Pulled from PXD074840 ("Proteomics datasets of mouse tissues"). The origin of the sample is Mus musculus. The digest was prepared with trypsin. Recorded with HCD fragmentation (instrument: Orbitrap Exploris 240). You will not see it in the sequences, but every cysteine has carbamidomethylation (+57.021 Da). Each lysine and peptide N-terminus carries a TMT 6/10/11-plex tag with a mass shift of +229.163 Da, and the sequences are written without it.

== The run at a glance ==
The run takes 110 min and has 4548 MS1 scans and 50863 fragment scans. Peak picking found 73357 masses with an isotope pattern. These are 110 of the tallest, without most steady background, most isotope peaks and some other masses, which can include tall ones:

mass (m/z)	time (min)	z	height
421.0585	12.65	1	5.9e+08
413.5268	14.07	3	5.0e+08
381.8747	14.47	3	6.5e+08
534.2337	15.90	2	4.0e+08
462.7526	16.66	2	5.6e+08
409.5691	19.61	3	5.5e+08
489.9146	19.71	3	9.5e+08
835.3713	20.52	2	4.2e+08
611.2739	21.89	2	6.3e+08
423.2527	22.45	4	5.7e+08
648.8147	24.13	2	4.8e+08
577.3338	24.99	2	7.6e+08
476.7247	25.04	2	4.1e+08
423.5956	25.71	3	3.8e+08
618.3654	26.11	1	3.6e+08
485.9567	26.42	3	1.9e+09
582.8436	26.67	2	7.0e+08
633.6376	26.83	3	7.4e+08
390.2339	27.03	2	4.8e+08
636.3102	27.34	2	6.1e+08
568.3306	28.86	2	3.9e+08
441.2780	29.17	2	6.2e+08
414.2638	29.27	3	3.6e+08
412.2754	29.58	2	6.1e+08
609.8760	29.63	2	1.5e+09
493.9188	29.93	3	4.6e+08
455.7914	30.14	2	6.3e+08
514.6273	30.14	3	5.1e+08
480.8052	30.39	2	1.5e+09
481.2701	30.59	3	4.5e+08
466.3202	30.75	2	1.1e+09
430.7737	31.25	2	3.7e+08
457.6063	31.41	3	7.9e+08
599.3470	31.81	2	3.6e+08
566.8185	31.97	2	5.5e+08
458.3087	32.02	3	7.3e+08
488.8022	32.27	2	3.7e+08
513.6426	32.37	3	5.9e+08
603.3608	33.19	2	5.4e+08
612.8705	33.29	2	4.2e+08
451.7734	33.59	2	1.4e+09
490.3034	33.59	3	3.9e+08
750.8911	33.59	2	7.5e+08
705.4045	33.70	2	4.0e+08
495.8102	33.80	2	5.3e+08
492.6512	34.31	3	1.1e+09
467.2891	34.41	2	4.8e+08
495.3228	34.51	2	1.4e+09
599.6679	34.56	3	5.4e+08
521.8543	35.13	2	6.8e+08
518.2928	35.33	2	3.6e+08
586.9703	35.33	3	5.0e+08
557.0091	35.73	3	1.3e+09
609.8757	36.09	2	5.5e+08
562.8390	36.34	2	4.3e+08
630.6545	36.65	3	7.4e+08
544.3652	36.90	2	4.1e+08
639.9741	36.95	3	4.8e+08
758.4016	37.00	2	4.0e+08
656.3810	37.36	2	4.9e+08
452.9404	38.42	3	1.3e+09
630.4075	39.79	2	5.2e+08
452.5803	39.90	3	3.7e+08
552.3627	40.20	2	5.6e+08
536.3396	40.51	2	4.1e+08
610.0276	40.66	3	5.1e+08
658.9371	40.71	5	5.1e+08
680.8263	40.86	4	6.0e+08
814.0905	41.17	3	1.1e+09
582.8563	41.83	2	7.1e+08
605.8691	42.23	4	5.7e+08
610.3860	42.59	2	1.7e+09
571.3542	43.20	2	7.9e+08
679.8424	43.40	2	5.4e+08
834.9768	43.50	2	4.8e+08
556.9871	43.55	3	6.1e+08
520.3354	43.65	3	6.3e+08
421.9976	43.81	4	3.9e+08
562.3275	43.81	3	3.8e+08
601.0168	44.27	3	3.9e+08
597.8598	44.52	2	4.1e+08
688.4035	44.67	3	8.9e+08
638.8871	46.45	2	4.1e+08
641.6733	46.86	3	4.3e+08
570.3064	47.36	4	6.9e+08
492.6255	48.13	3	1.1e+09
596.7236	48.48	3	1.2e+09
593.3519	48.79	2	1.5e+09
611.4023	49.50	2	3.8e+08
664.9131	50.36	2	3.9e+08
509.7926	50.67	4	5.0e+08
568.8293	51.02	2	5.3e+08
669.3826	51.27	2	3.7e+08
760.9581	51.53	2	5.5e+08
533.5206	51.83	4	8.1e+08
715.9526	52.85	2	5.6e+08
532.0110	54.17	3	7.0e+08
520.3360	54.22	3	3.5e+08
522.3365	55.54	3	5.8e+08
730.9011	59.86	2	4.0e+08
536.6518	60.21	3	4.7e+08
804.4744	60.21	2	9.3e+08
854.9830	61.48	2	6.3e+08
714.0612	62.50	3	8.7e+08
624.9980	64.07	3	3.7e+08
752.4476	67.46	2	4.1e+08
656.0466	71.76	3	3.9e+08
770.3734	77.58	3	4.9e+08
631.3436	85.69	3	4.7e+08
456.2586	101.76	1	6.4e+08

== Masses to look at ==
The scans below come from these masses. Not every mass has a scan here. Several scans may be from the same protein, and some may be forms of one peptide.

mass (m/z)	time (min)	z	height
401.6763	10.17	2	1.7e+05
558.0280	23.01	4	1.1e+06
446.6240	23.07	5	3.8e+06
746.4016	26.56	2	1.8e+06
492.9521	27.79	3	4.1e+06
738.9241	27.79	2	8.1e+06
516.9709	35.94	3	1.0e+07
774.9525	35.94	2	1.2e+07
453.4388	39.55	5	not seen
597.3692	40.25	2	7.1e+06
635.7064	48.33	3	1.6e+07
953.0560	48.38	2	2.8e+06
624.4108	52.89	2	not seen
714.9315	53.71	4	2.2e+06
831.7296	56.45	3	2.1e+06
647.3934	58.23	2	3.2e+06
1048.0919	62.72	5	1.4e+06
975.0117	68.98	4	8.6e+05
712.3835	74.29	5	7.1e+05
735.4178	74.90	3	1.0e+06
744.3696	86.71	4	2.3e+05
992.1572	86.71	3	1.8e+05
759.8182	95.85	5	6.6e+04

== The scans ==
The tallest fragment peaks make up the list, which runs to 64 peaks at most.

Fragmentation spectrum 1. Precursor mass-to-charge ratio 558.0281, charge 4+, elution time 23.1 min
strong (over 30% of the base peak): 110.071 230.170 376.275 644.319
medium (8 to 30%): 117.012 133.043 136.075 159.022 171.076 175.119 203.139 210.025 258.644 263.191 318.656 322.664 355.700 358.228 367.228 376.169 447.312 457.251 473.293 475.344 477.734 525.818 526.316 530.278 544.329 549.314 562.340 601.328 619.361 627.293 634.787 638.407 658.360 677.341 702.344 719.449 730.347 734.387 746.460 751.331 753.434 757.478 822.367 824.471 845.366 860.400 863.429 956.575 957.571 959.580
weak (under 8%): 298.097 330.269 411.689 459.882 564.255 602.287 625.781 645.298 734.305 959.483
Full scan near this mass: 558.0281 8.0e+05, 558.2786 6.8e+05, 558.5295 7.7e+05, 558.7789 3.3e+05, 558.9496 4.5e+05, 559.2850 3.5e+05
Sequences that fit:
1. HYAHTDCPGHADYVK (very strong)
Source protein: Elongation factor Tu, mitochondrial (Tufm, Q8BFR5)
Peak annotations:
110.07 imm. H
133.04 imm. C(cam)
136.08 imm. Y
230.17 intact tag
367.23 b1
376.28 y1
475.34 y2
477.73 b6++
601.33 b3
625.78 b9-H2O++
634.79 b9++
638.41 y3
753.43 y4
824.47 y5

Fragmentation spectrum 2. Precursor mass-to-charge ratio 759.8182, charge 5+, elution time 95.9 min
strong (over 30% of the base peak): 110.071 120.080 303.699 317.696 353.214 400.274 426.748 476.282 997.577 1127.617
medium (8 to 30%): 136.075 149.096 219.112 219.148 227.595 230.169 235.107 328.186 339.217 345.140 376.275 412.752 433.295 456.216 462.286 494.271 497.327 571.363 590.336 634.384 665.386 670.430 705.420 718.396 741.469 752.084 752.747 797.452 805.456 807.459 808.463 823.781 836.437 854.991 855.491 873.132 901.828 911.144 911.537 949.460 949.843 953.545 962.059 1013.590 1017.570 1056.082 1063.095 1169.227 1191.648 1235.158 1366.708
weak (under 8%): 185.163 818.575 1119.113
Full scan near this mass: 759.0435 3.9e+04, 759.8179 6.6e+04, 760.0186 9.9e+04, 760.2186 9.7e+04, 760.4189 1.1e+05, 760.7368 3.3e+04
Sequences that fit:
1. GIPHAFVLDFSQEMATIVAEWINNRPPRK (very strong)
Source protein: Lipid droplet-associated hydrolase (Ldah, A0AAR0Q0P9)
Peak annotations:
110.07 imm. H
120.08 imm. F
219.11 AF internal
230.17 intact tag
235.11 FS internal
317.70 b4++
328.19 VLD internal
345.14 SQE internal
353.21 b5++
376.28 y1
400.27 b2
426.75 b6++
476.28 b7++
497.33 b3
590.34 b9++
634.38 b4
665.39 y15+++
705.42 b5
752.08 y17+++
805.46 y11++
823.78 y19+++
854.99 y12++
855.49 y12++ isotope
911.14 y21+++
911.54 y13++
953.55 y14-NH3++
962.06 y14++
997.58 y15++
1063.10 y16++
1119.11 y17-NH3++
1127.62 y17++
1191.65 y18++
1235.16 y19++

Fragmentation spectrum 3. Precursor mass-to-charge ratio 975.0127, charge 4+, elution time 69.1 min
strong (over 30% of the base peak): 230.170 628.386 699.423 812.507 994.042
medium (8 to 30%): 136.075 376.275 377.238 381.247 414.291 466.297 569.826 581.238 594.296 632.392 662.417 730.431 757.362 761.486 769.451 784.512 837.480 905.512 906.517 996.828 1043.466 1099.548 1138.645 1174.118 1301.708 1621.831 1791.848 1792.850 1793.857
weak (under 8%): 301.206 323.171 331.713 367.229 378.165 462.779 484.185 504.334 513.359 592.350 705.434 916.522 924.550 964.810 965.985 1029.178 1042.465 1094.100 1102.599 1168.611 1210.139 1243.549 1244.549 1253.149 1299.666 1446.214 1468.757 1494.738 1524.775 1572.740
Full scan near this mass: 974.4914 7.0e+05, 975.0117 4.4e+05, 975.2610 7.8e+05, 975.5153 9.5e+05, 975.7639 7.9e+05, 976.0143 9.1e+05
Sequences that fit:
1. AIVDALPPPCESACSLPTDVDKWFHQQK (very strong)
Source protein: Inorganic pyrophosphatase (Ppa1, Q9D819)
Peak annotations:
230.17 intact tag
301.21 b1
376.28 y1
414.29 b2
484.19 PPCE internal
504.33 y2
513.36 b3
581.24 PPPCE internal
628.39 b4
632.39 y3
699.42 b5
730.43 y7++
769.45 y4
784.51 a6
812.51 b6
837.48 y9++
916.52 y5
994.04 y12++
996.83 y21+++
1029.18 y22+++
1094.10 y14++
1102.60 y6
1174.12 y15++
1253.15 y17++
1446.21 y20++
1494.74 y21++

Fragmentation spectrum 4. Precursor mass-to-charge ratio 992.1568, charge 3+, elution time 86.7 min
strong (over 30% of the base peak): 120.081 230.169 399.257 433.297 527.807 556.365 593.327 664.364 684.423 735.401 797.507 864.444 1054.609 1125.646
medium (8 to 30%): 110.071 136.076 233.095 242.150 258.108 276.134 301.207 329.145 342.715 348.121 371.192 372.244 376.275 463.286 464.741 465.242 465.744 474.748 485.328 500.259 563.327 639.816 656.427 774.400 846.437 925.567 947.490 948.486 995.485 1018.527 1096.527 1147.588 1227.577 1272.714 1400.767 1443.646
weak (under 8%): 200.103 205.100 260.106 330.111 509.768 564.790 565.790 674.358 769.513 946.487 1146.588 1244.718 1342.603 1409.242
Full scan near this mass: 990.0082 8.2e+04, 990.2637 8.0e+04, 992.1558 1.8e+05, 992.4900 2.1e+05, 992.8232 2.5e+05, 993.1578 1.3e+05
Sequences that fit:
1. AALAQLQEAFQMTDMTMEAACGK (very strong)
Source protein: Perilipin-4 (Plin4, O88492)
Peak annotations:
120.08 imm. F
200.10 AQ internal
205.10 MT-CO internal
230.17 intact tag
233.10 MT internal
242.15 QL internal
258.11 QE internal
260.11 QM internal
276.13 FQ internal
301.21 b1
329.15 QEA internal
330.11 MTD-H2O internal
348.12 MTD internal
371.19 LQE internal
372.24 b2
376.28 y1
433.30 y2
485.33 b3
556.37 b4
593.33 y3
656.43 a5
664.36 y4
684.42 b5
735.40 y5
769.51 a6
797.51 b6
846.44 y6-H2O
864.44 y6
925.57 b7
995.49 y7
1054.61 b8
1096.53 y8
1125.65 b9
1227.58 y9
1244.72 a10
1272.71 b10
1342.60 y10
1400.77 b11
1443.65 y11

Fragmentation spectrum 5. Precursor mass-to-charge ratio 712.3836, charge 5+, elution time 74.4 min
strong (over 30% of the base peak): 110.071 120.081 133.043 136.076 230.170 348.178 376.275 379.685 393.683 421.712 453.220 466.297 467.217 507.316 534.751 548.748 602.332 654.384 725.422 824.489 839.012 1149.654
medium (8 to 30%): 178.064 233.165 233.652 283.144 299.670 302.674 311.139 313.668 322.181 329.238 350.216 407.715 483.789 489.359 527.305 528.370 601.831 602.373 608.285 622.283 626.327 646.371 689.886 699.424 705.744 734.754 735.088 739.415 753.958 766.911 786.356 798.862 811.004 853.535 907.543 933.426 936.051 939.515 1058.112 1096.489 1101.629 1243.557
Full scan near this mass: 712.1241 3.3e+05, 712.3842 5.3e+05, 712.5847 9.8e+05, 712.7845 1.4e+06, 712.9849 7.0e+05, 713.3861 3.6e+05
Sequences that fit:
1. VHCCFYFISPFGHGLKPLDVAFMK (very strong)
Source protein: Septin-2 (Septin2, P42208)
Peak annotations:
110.07 imm. H
120.08 imm. F
133.04 imm. C(cam)
136.08 imm. Y
230.17 intact tag
233.65 b2++
283.14 FY-CO internal
311.14 FY internal
313.67 b3++
329.24 b1
376.28 y1
393.68 b4++
466.30 b2
467.22 b5++
507.32 y2
528.37 GLK internal
548.75 b6++
622.28 b7++
626.33 b3
654.38 y3
705.74 y15+++
725.42 y4
734.75 y16+++
735.09 y16+++ isotope
753.96 y9++
786.36 b4
824.49 y5
839.01 y11++
907.54 y12++
933.43 b5
936.05 y13++
939.52 y6
1058.11 y15++
1096.49 b6
1101.63 y16++
1149.65 y8
1243.56 b7

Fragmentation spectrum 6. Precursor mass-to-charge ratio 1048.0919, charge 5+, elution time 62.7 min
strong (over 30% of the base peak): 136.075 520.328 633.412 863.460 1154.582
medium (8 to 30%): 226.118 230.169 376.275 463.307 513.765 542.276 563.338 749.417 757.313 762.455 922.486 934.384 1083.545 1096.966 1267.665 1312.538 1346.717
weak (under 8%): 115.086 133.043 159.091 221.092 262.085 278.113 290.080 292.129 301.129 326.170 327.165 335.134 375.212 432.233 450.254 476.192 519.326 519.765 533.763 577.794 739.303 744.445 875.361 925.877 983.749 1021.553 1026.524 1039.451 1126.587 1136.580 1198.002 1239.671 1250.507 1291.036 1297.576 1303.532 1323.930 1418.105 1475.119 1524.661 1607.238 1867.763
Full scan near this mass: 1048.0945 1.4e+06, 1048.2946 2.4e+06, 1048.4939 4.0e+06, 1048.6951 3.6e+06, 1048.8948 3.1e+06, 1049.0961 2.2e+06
Sequences that fit:
1. GYIWNYGAIPQTWEDPGHSDKHTGCCGDNDPIDVCEIGSK (strong)
Source protein: Inorganic pyrophosphatase (Ppa1, Q9D819)
Peak annotations:
133.04 imm. C(cam)
136.08 imm. Y
159.09 imm. W
221.09 YG internal
226.12 PQ internal
230.17 intact tag
262.09 CE-CO internal
278.11 NY internal
290.08 CE internal
292.13 YGA internal
301.13 WN internal
326.17 DPI internal
327.17 PQT internal
335.13 NYG internal
376.28 y1
450.25 b2
463.31 y2
520.33 y3
563.34 b3
633.41 y4
744.45 y5-H2O
749.42 b4
757.31 PQTWED internal
762.46 y5
863.46 b5
922.49 y6
1021.55 y7
1026.52 b6
1083.55 b7
1126.59 a8
1136.58 y8
1154.58 b8
1239.67 a9
1267.67 b9
1297.58 b30+++
1323.93 y31+++
1346.72 y10
1607.24 y25++

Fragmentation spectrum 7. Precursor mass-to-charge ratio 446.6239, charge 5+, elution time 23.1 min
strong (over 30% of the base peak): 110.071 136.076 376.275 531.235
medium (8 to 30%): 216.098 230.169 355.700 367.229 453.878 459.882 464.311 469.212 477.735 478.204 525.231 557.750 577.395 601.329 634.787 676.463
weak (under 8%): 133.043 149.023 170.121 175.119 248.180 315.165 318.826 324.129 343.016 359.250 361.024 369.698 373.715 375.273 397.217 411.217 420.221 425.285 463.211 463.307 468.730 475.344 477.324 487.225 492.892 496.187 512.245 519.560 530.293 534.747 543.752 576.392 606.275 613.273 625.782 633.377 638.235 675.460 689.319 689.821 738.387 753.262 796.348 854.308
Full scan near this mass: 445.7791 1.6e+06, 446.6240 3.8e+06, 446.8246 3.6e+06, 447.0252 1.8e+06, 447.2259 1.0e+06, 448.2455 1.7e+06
Same neutral mass as scan 1, in a different charge state and at about the same time. The peaks in common include scan 1's b1, b3, b6++, b9++, y1 and y2.
Sequences that fit:
1. HYAHTDCPGHADYVK (very strong)
Source protein: Elongation factor Tu, mitochondrial (Tufm, Q8BFR5)
Peak annotations:
110.07 imm. H
133.04 imm. C(cam)
136.08 imm. Y
230.17 intact tag
318.83 b6+++
324.13 HAD internal
359.25 y1-NH3
367.23 b1
369.70 b4++
376.28 y1
411.22 b5-H2O++
420.22 b5++
468.73 b6-H2O++
469.21 b10+++
475.34 y2
477.74 b6++
478.20 PGHAD internal
492.89 b11+++
530.29 b2
531.24 b12+++
557.75 b7++
601.33 b3
606.28 b8++
625.78 b9-H2O++
634.79 b9++
738.39 b4
796.35 b12++

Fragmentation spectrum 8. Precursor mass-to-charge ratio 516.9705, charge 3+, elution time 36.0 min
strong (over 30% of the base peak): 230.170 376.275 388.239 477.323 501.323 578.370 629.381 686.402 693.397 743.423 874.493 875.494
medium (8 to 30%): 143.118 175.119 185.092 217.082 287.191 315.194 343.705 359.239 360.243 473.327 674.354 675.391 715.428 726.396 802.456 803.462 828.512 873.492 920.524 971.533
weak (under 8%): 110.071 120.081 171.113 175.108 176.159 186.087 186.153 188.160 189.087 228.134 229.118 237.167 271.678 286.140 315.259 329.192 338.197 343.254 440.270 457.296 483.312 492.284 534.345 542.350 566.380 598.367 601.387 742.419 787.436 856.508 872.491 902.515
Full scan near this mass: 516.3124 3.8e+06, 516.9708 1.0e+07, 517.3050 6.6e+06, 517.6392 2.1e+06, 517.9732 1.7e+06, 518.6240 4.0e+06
Sequences that fit:
1. GTIQGGLDTTK (very strong)
Source protein: Perilipin-4 (Plin4, O88492)
Peak annotations:
143.12 GL-CO internal
171.11 GL internal
186.09 QG internal
189.09 DT-CO internal
217.08 DT internal
228.13 GGL internal
229.12 LD internal
230.17 intact tag
286.14 GLD internal
287.19 b1
338.20 y4-H2O++
360.24 a2
376.28 y1
388.24 b2
473.33 a3
477.32 y2
483.31 b3-H2O
501.32 b3
578.37 y3
601.39 a4
629.38 b4
675.39 y4-H2O
686.40 b5
693.40 y4
715.43 a6
726.40 b6-NH3
743.42 b6
828.51 a7
856.51 b7
902.52 y7-H2O
920.52 y7
971.53 b8

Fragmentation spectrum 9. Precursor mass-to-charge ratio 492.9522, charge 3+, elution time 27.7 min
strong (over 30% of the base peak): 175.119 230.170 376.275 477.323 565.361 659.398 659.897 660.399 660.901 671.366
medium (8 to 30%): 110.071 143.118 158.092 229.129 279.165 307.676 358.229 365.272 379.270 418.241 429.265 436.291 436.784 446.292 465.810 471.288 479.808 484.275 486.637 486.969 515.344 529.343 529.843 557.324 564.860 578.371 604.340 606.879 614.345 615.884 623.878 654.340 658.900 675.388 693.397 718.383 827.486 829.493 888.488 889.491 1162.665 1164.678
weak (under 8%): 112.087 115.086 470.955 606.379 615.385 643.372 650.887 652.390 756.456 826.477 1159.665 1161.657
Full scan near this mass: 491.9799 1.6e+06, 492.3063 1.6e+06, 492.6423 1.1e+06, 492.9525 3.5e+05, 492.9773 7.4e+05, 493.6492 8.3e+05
Sequences that fit:
1. GAAQGGLDTTK (very strong)
Source protein: Perilipin-4 (Plin4, O88492)
Peak annotations:
230.17 intact tag
358.23 b2
376.28 y1
429.27 b3
477.32 y2
557.32 b4
578.37 y3
614.35 b5
643.37 a6
654.34 b6-NH3
671.37 b6
675.39 y4-H2O
693.40 y4

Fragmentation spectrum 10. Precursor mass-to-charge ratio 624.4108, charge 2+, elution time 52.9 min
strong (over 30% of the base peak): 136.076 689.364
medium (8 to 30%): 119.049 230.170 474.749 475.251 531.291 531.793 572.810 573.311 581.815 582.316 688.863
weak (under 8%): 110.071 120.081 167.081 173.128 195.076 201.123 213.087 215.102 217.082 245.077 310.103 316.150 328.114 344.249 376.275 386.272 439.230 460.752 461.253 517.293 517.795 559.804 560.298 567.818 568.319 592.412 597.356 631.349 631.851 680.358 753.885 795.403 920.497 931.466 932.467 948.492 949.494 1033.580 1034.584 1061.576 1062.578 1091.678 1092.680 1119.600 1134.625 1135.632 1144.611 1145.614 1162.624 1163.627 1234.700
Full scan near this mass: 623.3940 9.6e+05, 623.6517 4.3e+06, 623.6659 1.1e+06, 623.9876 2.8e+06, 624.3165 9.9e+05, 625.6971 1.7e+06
Sequences that fit: not identified

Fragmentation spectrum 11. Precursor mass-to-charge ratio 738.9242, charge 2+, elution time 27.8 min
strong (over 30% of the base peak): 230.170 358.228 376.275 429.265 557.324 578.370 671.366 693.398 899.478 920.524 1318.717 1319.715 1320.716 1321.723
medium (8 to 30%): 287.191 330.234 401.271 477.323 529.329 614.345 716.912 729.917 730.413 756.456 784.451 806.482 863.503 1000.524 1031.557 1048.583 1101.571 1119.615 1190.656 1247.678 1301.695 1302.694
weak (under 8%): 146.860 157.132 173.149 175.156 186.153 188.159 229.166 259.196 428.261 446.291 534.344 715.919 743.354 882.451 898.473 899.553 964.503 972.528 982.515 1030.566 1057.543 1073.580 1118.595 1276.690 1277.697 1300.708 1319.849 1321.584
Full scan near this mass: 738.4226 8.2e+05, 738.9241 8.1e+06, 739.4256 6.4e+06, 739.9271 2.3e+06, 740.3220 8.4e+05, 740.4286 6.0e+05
The same neutral mass as scan 9, at another charge and at about the same time. The peaks in common include scan 9's b3, b4, b5, b6, y1, y2, y3 and y4.
Sequences that fit:
1. GAAQGGLDTTK (very strong)
Source protein: Perilipin-4 (Plin4, O88492)
Peak annotations:
230.17 intact tag
259.20 a1
287.19 b1
330.23 a2
358.23 b2
376.28 y1
401.27 a3
429.27 b3
477.32 y2
529.33 a4
557.32 b4
578.37 y3
614.35 b5
671.37 b6
693.40 y4
729.92 parent-H2O++
730.41 parent-NH3++
756.46 a7
784.45 b7
806.48 y5
863.50 y6
882.45 b8-NH3
899.48 b8
920.52 y7
972.53 a9
982.52 b9-H2O
1000.52 b9
1030.57 y8-H2O
1031.56 y8-NH3
1048.58 y8
1073.58 a10
1101.57 b10
1119.62 y9
1190.66 y10

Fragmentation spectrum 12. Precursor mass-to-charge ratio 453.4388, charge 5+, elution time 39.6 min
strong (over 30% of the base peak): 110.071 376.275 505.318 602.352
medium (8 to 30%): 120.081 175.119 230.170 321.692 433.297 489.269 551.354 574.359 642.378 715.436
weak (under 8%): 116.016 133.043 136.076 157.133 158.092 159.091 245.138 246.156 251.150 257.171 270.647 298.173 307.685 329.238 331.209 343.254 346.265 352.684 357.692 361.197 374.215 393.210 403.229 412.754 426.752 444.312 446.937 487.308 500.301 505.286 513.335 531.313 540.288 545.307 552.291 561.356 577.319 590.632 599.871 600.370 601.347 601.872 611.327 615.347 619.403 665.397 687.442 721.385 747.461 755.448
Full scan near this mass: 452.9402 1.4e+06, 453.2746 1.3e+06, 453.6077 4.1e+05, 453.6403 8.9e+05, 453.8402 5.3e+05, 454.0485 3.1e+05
Sequences that fit:
1. AFEHALSHIQHNQFQAR (strong)
Source protein: Perilipin-4 (Plin4, O88492)
Peak annotations:
110.07 imm. H
120.08 imm. F
158.09 y1-NH3
175.12 y1
230.17 intact tag
246.16 y2
357.69 b4++
374.22 y3
393.21 b5++
577.32 b3

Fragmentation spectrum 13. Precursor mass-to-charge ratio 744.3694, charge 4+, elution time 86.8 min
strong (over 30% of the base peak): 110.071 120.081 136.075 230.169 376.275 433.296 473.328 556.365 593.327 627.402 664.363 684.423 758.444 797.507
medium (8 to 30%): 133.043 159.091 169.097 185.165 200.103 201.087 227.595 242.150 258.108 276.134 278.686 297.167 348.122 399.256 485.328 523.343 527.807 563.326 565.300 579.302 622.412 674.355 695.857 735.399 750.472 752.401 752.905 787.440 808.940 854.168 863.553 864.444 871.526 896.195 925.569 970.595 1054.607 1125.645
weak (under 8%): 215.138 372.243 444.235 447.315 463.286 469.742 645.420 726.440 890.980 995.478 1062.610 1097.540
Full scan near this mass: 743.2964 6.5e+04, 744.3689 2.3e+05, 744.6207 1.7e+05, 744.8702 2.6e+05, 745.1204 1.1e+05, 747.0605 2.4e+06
The same neutral mass as scan 4, at another charge and at about the same time. The peaks in common include that scan's b9, y1, y2, y3, y4, y5, y6 and y7.
Sequences that fit:
1. AALAQLQEAFQMTDMTMEAACGK (very strong)
Source protein: Perilipin-4 (Plin4, O88492)
Peak annotations:
120.08 imm. F
133.04 imm. C(cam)
200.10 AQ internal
201.09 EA internal
230.17 intact tag
242.15 QL internal
258.11 QE internal
276.13 FQ internal
297.17 y3++
348.12 MTD internal
372.24 b2
376.28 y1
433.30 y2
485.33 b3
556.37 b4
593.33 y3
664.36 y4
684.42 b5
735.40 y5
797.51 b6
864.44 y6
925.57 b7
995.48 y7
1054.61 b8
1125.65 b9

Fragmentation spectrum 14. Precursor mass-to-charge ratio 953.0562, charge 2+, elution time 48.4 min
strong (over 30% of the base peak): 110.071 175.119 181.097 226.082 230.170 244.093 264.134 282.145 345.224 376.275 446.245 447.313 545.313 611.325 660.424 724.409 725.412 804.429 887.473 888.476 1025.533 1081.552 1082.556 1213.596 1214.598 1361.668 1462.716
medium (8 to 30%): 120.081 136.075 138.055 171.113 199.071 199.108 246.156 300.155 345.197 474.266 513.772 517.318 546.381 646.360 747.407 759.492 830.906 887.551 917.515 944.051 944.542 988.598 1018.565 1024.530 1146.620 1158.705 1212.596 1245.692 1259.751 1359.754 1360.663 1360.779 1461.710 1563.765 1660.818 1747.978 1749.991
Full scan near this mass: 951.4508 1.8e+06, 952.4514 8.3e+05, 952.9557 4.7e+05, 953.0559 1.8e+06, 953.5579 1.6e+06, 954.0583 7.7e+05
Sequences that fit:
1. DTVTTGLTGAVNVAK (very strong)
Source protein: Perilipin-4 (Plin4, O88492)
Peak annotations:
230.17 intact tag
345.20 b1
376.28 y1
446.25 b2
447.31 y2
517.32 a3
545.31 b3
546.38 y3
646.36 b4
660.42 y4
747.41 b5
759.49 y5
804.43 b6
887.55 y7
917.52 b7
944.05 parent-H2O++
944.54 parent-NH3++
988.60 y8
1018.57 b8
1146.62 b10
1158.71 y10
1245.69 b11
1259.75 y11

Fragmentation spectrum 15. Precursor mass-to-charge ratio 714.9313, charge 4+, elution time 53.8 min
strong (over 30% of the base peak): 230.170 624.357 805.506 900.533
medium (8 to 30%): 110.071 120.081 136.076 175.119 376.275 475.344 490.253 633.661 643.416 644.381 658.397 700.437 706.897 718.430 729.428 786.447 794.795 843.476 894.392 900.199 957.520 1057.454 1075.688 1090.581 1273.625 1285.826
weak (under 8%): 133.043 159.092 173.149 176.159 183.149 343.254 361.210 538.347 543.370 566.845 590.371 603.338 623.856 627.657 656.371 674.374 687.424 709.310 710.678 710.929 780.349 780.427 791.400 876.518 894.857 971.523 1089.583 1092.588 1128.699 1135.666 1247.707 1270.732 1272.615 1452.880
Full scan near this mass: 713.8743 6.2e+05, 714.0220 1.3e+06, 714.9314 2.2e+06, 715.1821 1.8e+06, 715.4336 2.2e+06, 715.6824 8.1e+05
Sequences that fit:
1. MEIATKDPLNPIKQDVK (very strong)
Source protein: Inorganic pyrophosphatase (Ppa1, Q9D819)
Peak annotations:
230.17 intact tag
361.21 b1
376.28 y1
475.34 y2
490.25 b2
538.35 y5++
566.85 b6++
590.37 y3
603.34 b3
624.36 b7++
643.42 y7++
674.37 b4
700.44 y8++
710.68 parent-NH3++++
710.93 parent-NH3++++ isotope
718.43 y4
729.43 b9++
786.45 b10++
794.80 b15+++
805.51 y10++
1075.69 y5
1247.71 b7
1285.83 y7

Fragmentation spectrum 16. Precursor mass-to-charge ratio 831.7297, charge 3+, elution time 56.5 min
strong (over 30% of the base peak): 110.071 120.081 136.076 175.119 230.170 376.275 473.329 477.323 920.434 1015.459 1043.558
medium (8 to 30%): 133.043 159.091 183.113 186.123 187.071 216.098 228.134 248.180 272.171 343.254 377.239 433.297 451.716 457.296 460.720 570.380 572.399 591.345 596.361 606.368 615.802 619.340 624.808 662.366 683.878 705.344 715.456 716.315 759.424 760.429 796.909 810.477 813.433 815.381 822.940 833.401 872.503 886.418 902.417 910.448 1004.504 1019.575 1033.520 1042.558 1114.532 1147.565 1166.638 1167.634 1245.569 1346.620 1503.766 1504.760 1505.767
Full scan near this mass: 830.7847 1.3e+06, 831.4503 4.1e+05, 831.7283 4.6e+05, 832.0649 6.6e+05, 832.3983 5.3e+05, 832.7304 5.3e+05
Sequences that fit:
1. LCSDQSLNTMVEAVGSHEMR (very strong)
Source protein: Perilipin-4 (Plin4, O88492)
Peak annotations:
110.07 imm. H
133.04 imm. C(cam)
175.12 y1
228.13 AVG internal
230.17 intact tag
343.25 b1
705.34 b4
716.32 y6
815.38 y7
833.40 b5
886.42 y8
902.42 b6-H2O
920.43 b6
1015.46 y9
1033.52 b7
1114.53 y10
1147.57 b8
1245.57 y11
1346.62 y12

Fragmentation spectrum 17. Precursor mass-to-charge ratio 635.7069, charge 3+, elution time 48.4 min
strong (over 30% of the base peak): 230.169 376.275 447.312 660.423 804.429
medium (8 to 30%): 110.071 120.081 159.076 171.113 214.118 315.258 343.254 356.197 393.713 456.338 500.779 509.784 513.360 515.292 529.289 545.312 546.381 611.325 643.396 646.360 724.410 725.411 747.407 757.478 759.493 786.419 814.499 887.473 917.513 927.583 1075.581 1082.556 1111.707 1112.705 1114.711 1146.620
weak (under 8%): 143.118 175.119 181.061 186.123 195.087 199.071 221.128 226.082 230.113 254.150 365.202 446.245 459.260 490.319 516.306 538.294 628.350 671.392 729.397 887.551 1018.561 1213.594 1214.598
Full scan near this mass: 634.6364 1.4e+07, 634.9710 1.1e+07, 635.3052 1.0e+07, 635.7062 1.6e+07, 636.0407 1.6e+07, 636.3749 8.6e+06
The same neutral mass as scan 14, in a different charge state and at about the same time. The peaks in common include scan 14's b8, b10, y1, y2, y3, y4, y5 and y7.
Sequences that fit:
1. DTVTTGLTGAVNVAK (very strong)
Source protein: Perilipin-4 (Plin4, O88492)
Peak annotations:
143.12 GL-CO internal
159.08 TG internal
171.11 GL internal
186.12 VN-CO internal
214.12 VN internal
230.11 TGA internal
230.17 intact tag
376.28 y1
446.25 b2
447.31 y2
545.31 b3
546.38 y3
628.35 b4-H2O
643.40 y4-NH3
646.36 b4
660.42 y4
729.40 b5-H2O
747.41 b5
759.49 y5
786.42 b6-H2O
804.43 b6
887.55 y7
917.51 b7
1018.56 b8
1075.58 b9
1146.62 b10

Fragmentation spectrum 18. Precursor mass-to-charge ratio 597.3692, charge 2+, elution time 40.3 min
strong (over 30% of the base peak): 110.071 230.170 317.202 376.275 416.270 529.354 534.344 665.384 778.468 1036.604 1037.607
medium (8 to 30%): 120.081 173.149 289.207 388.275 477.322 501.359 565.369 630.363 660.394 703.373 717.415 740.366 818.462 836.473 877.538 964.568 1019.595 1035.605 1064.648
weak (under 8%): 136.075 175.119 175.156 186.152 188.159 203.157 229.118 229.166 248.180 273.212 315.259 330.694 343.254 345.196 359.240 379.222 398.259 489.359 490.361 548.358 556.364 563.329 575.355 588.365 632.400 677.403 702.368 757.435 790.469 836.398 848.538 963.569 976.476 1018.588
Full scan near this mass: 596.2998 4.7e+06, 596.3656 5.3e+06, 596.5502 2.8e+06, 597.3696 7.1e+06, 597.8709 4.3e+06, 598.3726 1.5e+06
Sequences that fit:
1. SVLMGTK (very strong)
Source protein: Perilipin-4 (Plin4, O88492)
Peak annotations:
230.17 intact tag
289.21 a1
317.20 b1
376.28 y1
388.28 a2
398.26 b2-H2O
416.27 b2
477.32 y2
501.36 a3
529.35 b3
534.34 y3
588.37 parent-H2O++
632.40 a4
660.39 b4
665.38 y4
717.42 b5
778.47 y5
790.47 a6
818.46 b6
877.54 y6

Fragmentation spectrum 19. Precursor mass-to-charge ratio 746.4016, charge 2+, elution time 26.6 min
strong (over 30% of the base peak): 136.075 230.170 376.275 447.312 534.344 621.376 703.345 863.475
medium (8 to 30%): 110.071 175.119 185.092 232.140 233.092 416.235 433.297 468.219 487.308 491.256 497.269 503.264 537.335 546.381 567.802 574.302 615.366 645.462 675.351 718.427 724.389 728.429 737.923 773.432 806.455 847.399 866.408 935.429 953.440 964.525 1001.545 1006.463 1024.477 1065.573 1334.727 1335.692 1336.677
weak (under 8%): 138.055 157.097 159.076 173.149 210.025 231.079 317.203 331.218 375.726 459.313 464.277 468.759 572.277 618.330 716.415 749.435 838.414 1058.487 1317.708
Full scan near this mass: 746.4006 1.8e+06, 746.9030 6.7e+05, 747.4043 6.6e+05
Sequences that fit:
1. GTVQTGLDTSQR (strong)
Source protein: Perilipin-4 (Plin4, O88492)
Peak annotations:
175.12 y1
230.17 intact tag
459.31 a3
487.31 b3
491.26 y4
615.37 b4
716.42 b5
773.43 b6
1001.55 b8

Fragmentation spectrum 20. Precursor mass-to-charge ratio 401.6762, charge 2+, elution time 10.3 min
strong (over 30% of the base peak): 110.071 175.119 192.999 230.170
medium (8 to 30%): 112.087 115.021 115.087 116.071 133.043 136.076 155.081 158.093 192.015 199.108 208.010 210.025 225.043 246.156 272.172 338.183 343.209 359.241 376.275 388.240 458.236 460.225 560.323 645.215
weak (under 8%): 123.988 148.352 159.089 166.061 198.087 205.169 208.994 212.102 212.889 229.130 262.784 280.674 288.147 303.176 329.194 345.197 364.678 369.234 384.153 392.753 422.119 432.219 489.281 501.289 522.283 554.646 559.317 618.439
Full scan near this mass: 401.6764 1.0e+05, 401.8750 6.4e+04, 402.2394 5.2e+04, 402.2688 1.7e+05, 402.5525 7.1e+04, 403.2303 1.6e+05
Sequences that fit: unknown

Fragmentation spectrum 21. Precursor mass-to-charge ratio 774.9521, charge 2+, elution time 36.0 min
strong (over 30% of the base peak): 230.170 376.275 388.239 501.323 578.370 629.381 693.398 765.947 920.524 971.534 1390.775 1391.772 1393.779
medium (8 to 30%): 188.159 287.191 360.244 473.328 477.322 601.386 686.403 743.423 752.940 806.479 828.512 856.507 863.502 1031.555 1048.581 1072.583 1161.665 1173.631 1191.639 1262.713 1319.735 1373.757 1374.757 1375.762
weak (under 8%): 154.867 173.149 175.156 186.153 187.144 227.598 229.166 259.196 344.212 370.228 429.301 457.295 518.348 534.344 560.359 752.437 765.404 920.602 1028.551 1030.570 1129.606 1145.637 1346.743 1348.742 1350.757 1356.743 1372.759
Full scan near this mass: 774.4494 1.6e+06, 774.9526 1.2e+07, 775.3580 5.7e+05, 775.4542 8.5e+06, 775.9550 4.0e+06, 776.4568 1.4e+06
The same neutral mass as scan 8, in a different charge state and at about the same time. The peaks in common include that scan's b6, b7, b8, y1, y2, y3, y4 and y7.
Sequences that fit:
1. GTIQGGLDTTK (very strong)
Source protein: Perilipin-4 (Plin4, O88492)
Peak annotations:
230.17 intact tag
259.20 a1
287.19 b1
360.24 a2
370.23 b2-H2O
376.28 y1
388.24 b2
473.33 a3
477.32 y2
501.32 b3
560.36 y3-H2O
578.37 y3
601.39 a4
629.38 b4
686.40 b5
693.40 y4
743.42 b6
765.95 parent-H2O++
806.48 y5
828.51 a7
856.51 b7
863.50 y6
920.52 y7
971.53 b8
1030.57 y8-H2O
1031.56 y8-NH3
1048.58 y8
1072.58 b9
1145.64 a10
1161.67 y9
1173.63 b10
1262.71 y10

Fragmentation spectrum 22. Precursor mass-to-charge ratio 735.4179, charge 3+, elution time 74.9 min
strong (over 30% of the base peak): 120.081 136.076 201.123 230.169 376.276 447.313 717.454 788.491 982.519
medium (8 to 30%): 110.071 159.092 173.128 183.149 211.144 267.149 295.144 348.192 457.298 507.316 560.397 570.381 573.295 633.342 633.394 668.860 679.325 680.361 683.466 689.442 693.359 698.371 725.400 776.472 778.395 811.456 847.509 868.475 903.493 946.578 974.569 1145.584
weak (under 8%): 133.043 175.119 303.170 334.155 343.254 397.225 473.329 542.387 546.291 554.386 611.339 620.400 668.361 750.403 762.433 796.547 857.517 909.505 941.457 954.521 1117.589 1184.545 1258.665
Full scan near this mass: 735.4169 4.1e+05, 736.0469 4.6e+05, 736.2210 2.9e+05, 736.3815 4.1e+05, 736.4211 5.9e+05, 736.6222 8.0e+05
Sequences that fit:
1. AFYSLGNYLVASEIAK (very strong)
Source protein: UMP-CMP kinase 2, mitochondrial (Cmpk2, Q3U5Q7)
Peak annotations:
120.08 imm. F
136.08 imm. Y
173.13 SL-CO internal
201.12 SL internal
230.17 intact tag
376.28 y1
447.31 y2
542.39 y3-H2O
560.40 y3
611.34 b3
680.36 b4-H2O
689.44 y4
698.37 b4
776.47 y5
811.46 b5
847.51 y6
868.48 b6
946.58 y7
954.52 a7
982.52 b7
1117.59 a8
1145.58 b8
1258.67 b9

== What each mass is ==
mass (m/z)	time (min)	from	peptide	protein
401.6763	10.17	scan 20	not assigned	-
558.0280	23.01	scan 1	HYAHTDCPGHADYVK	Tufm
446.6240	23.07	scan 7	HYAHTDCPGHADYVK	Tufm
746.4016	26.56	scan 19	GTVQTGLDTSQR	Plin4
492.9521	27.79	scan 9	GAAQGGLDTTK	Plin4
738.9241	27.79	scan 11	GAAQGGLDTTK	Plin4
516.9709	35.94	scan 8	GTIQGGLDTTK	Plin4
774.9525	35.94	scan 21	GTIQGGLDTTK	Plin4
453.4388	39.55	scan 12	AFEHALSHIQHNQFQAR	Plin4
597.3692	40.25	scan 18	SVLMGTK	Plin4
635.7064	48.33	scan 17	DTVTTGLTGAVNVAK	Plin4
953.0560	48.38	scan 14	DTVTTGLTGAVNVAK	Plin4
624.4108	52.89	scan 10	not assigned	-
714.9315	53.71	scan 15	MEIATKDPLNPIKQDVK	Ppa1
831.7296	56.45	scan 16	LCSDQSLNTMVEAVGSHEMR	Plin4
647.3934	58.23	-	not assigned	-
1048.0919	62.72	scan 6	GYIWNYGAIPQTWEDPGHSDKHTGCCGDNDPIDVCEIGSK	Ppa1
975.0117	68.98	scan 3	AIVDALPPPCESACSLPTDVDKWFHQQK	Ppa1
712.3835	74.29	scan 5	VHCCFYFISPFGHGLKPLDVAFMK	Septin2
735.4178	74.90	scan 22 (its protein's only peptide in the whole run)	AFYSLGNYLVASEIAK	Cmpk2 (rests on one peptide)
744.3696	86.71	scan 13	AALAQLQEAFQMTDMTMEAACGK	Plin4
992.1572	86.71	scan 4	AALAQLQEAFQMTDMTMEAACGK	Plin4
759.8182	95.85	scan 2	GIPHAFVLDFSQEMATIVAEWINNRPPRK	Ldah

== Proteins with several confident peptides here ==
- Scans 3, 6 and 15: 3 peptides of Inorganic pyrophosphatase (Ppa1, Q9D819). These scans cover residues 58-74, 89-128 and 261-288 of its 289 residues.
- Scans 4, 8, 9, 11, 12, 13, 14, 16, 17, 18, 19 and 21: 8 peptides of Perilipin-4 (Plin4, O88492). These scans cover residues 213-223, 231-245, 312-322, 422-428, 774-785 and 1239-1298 of its 1403 residues.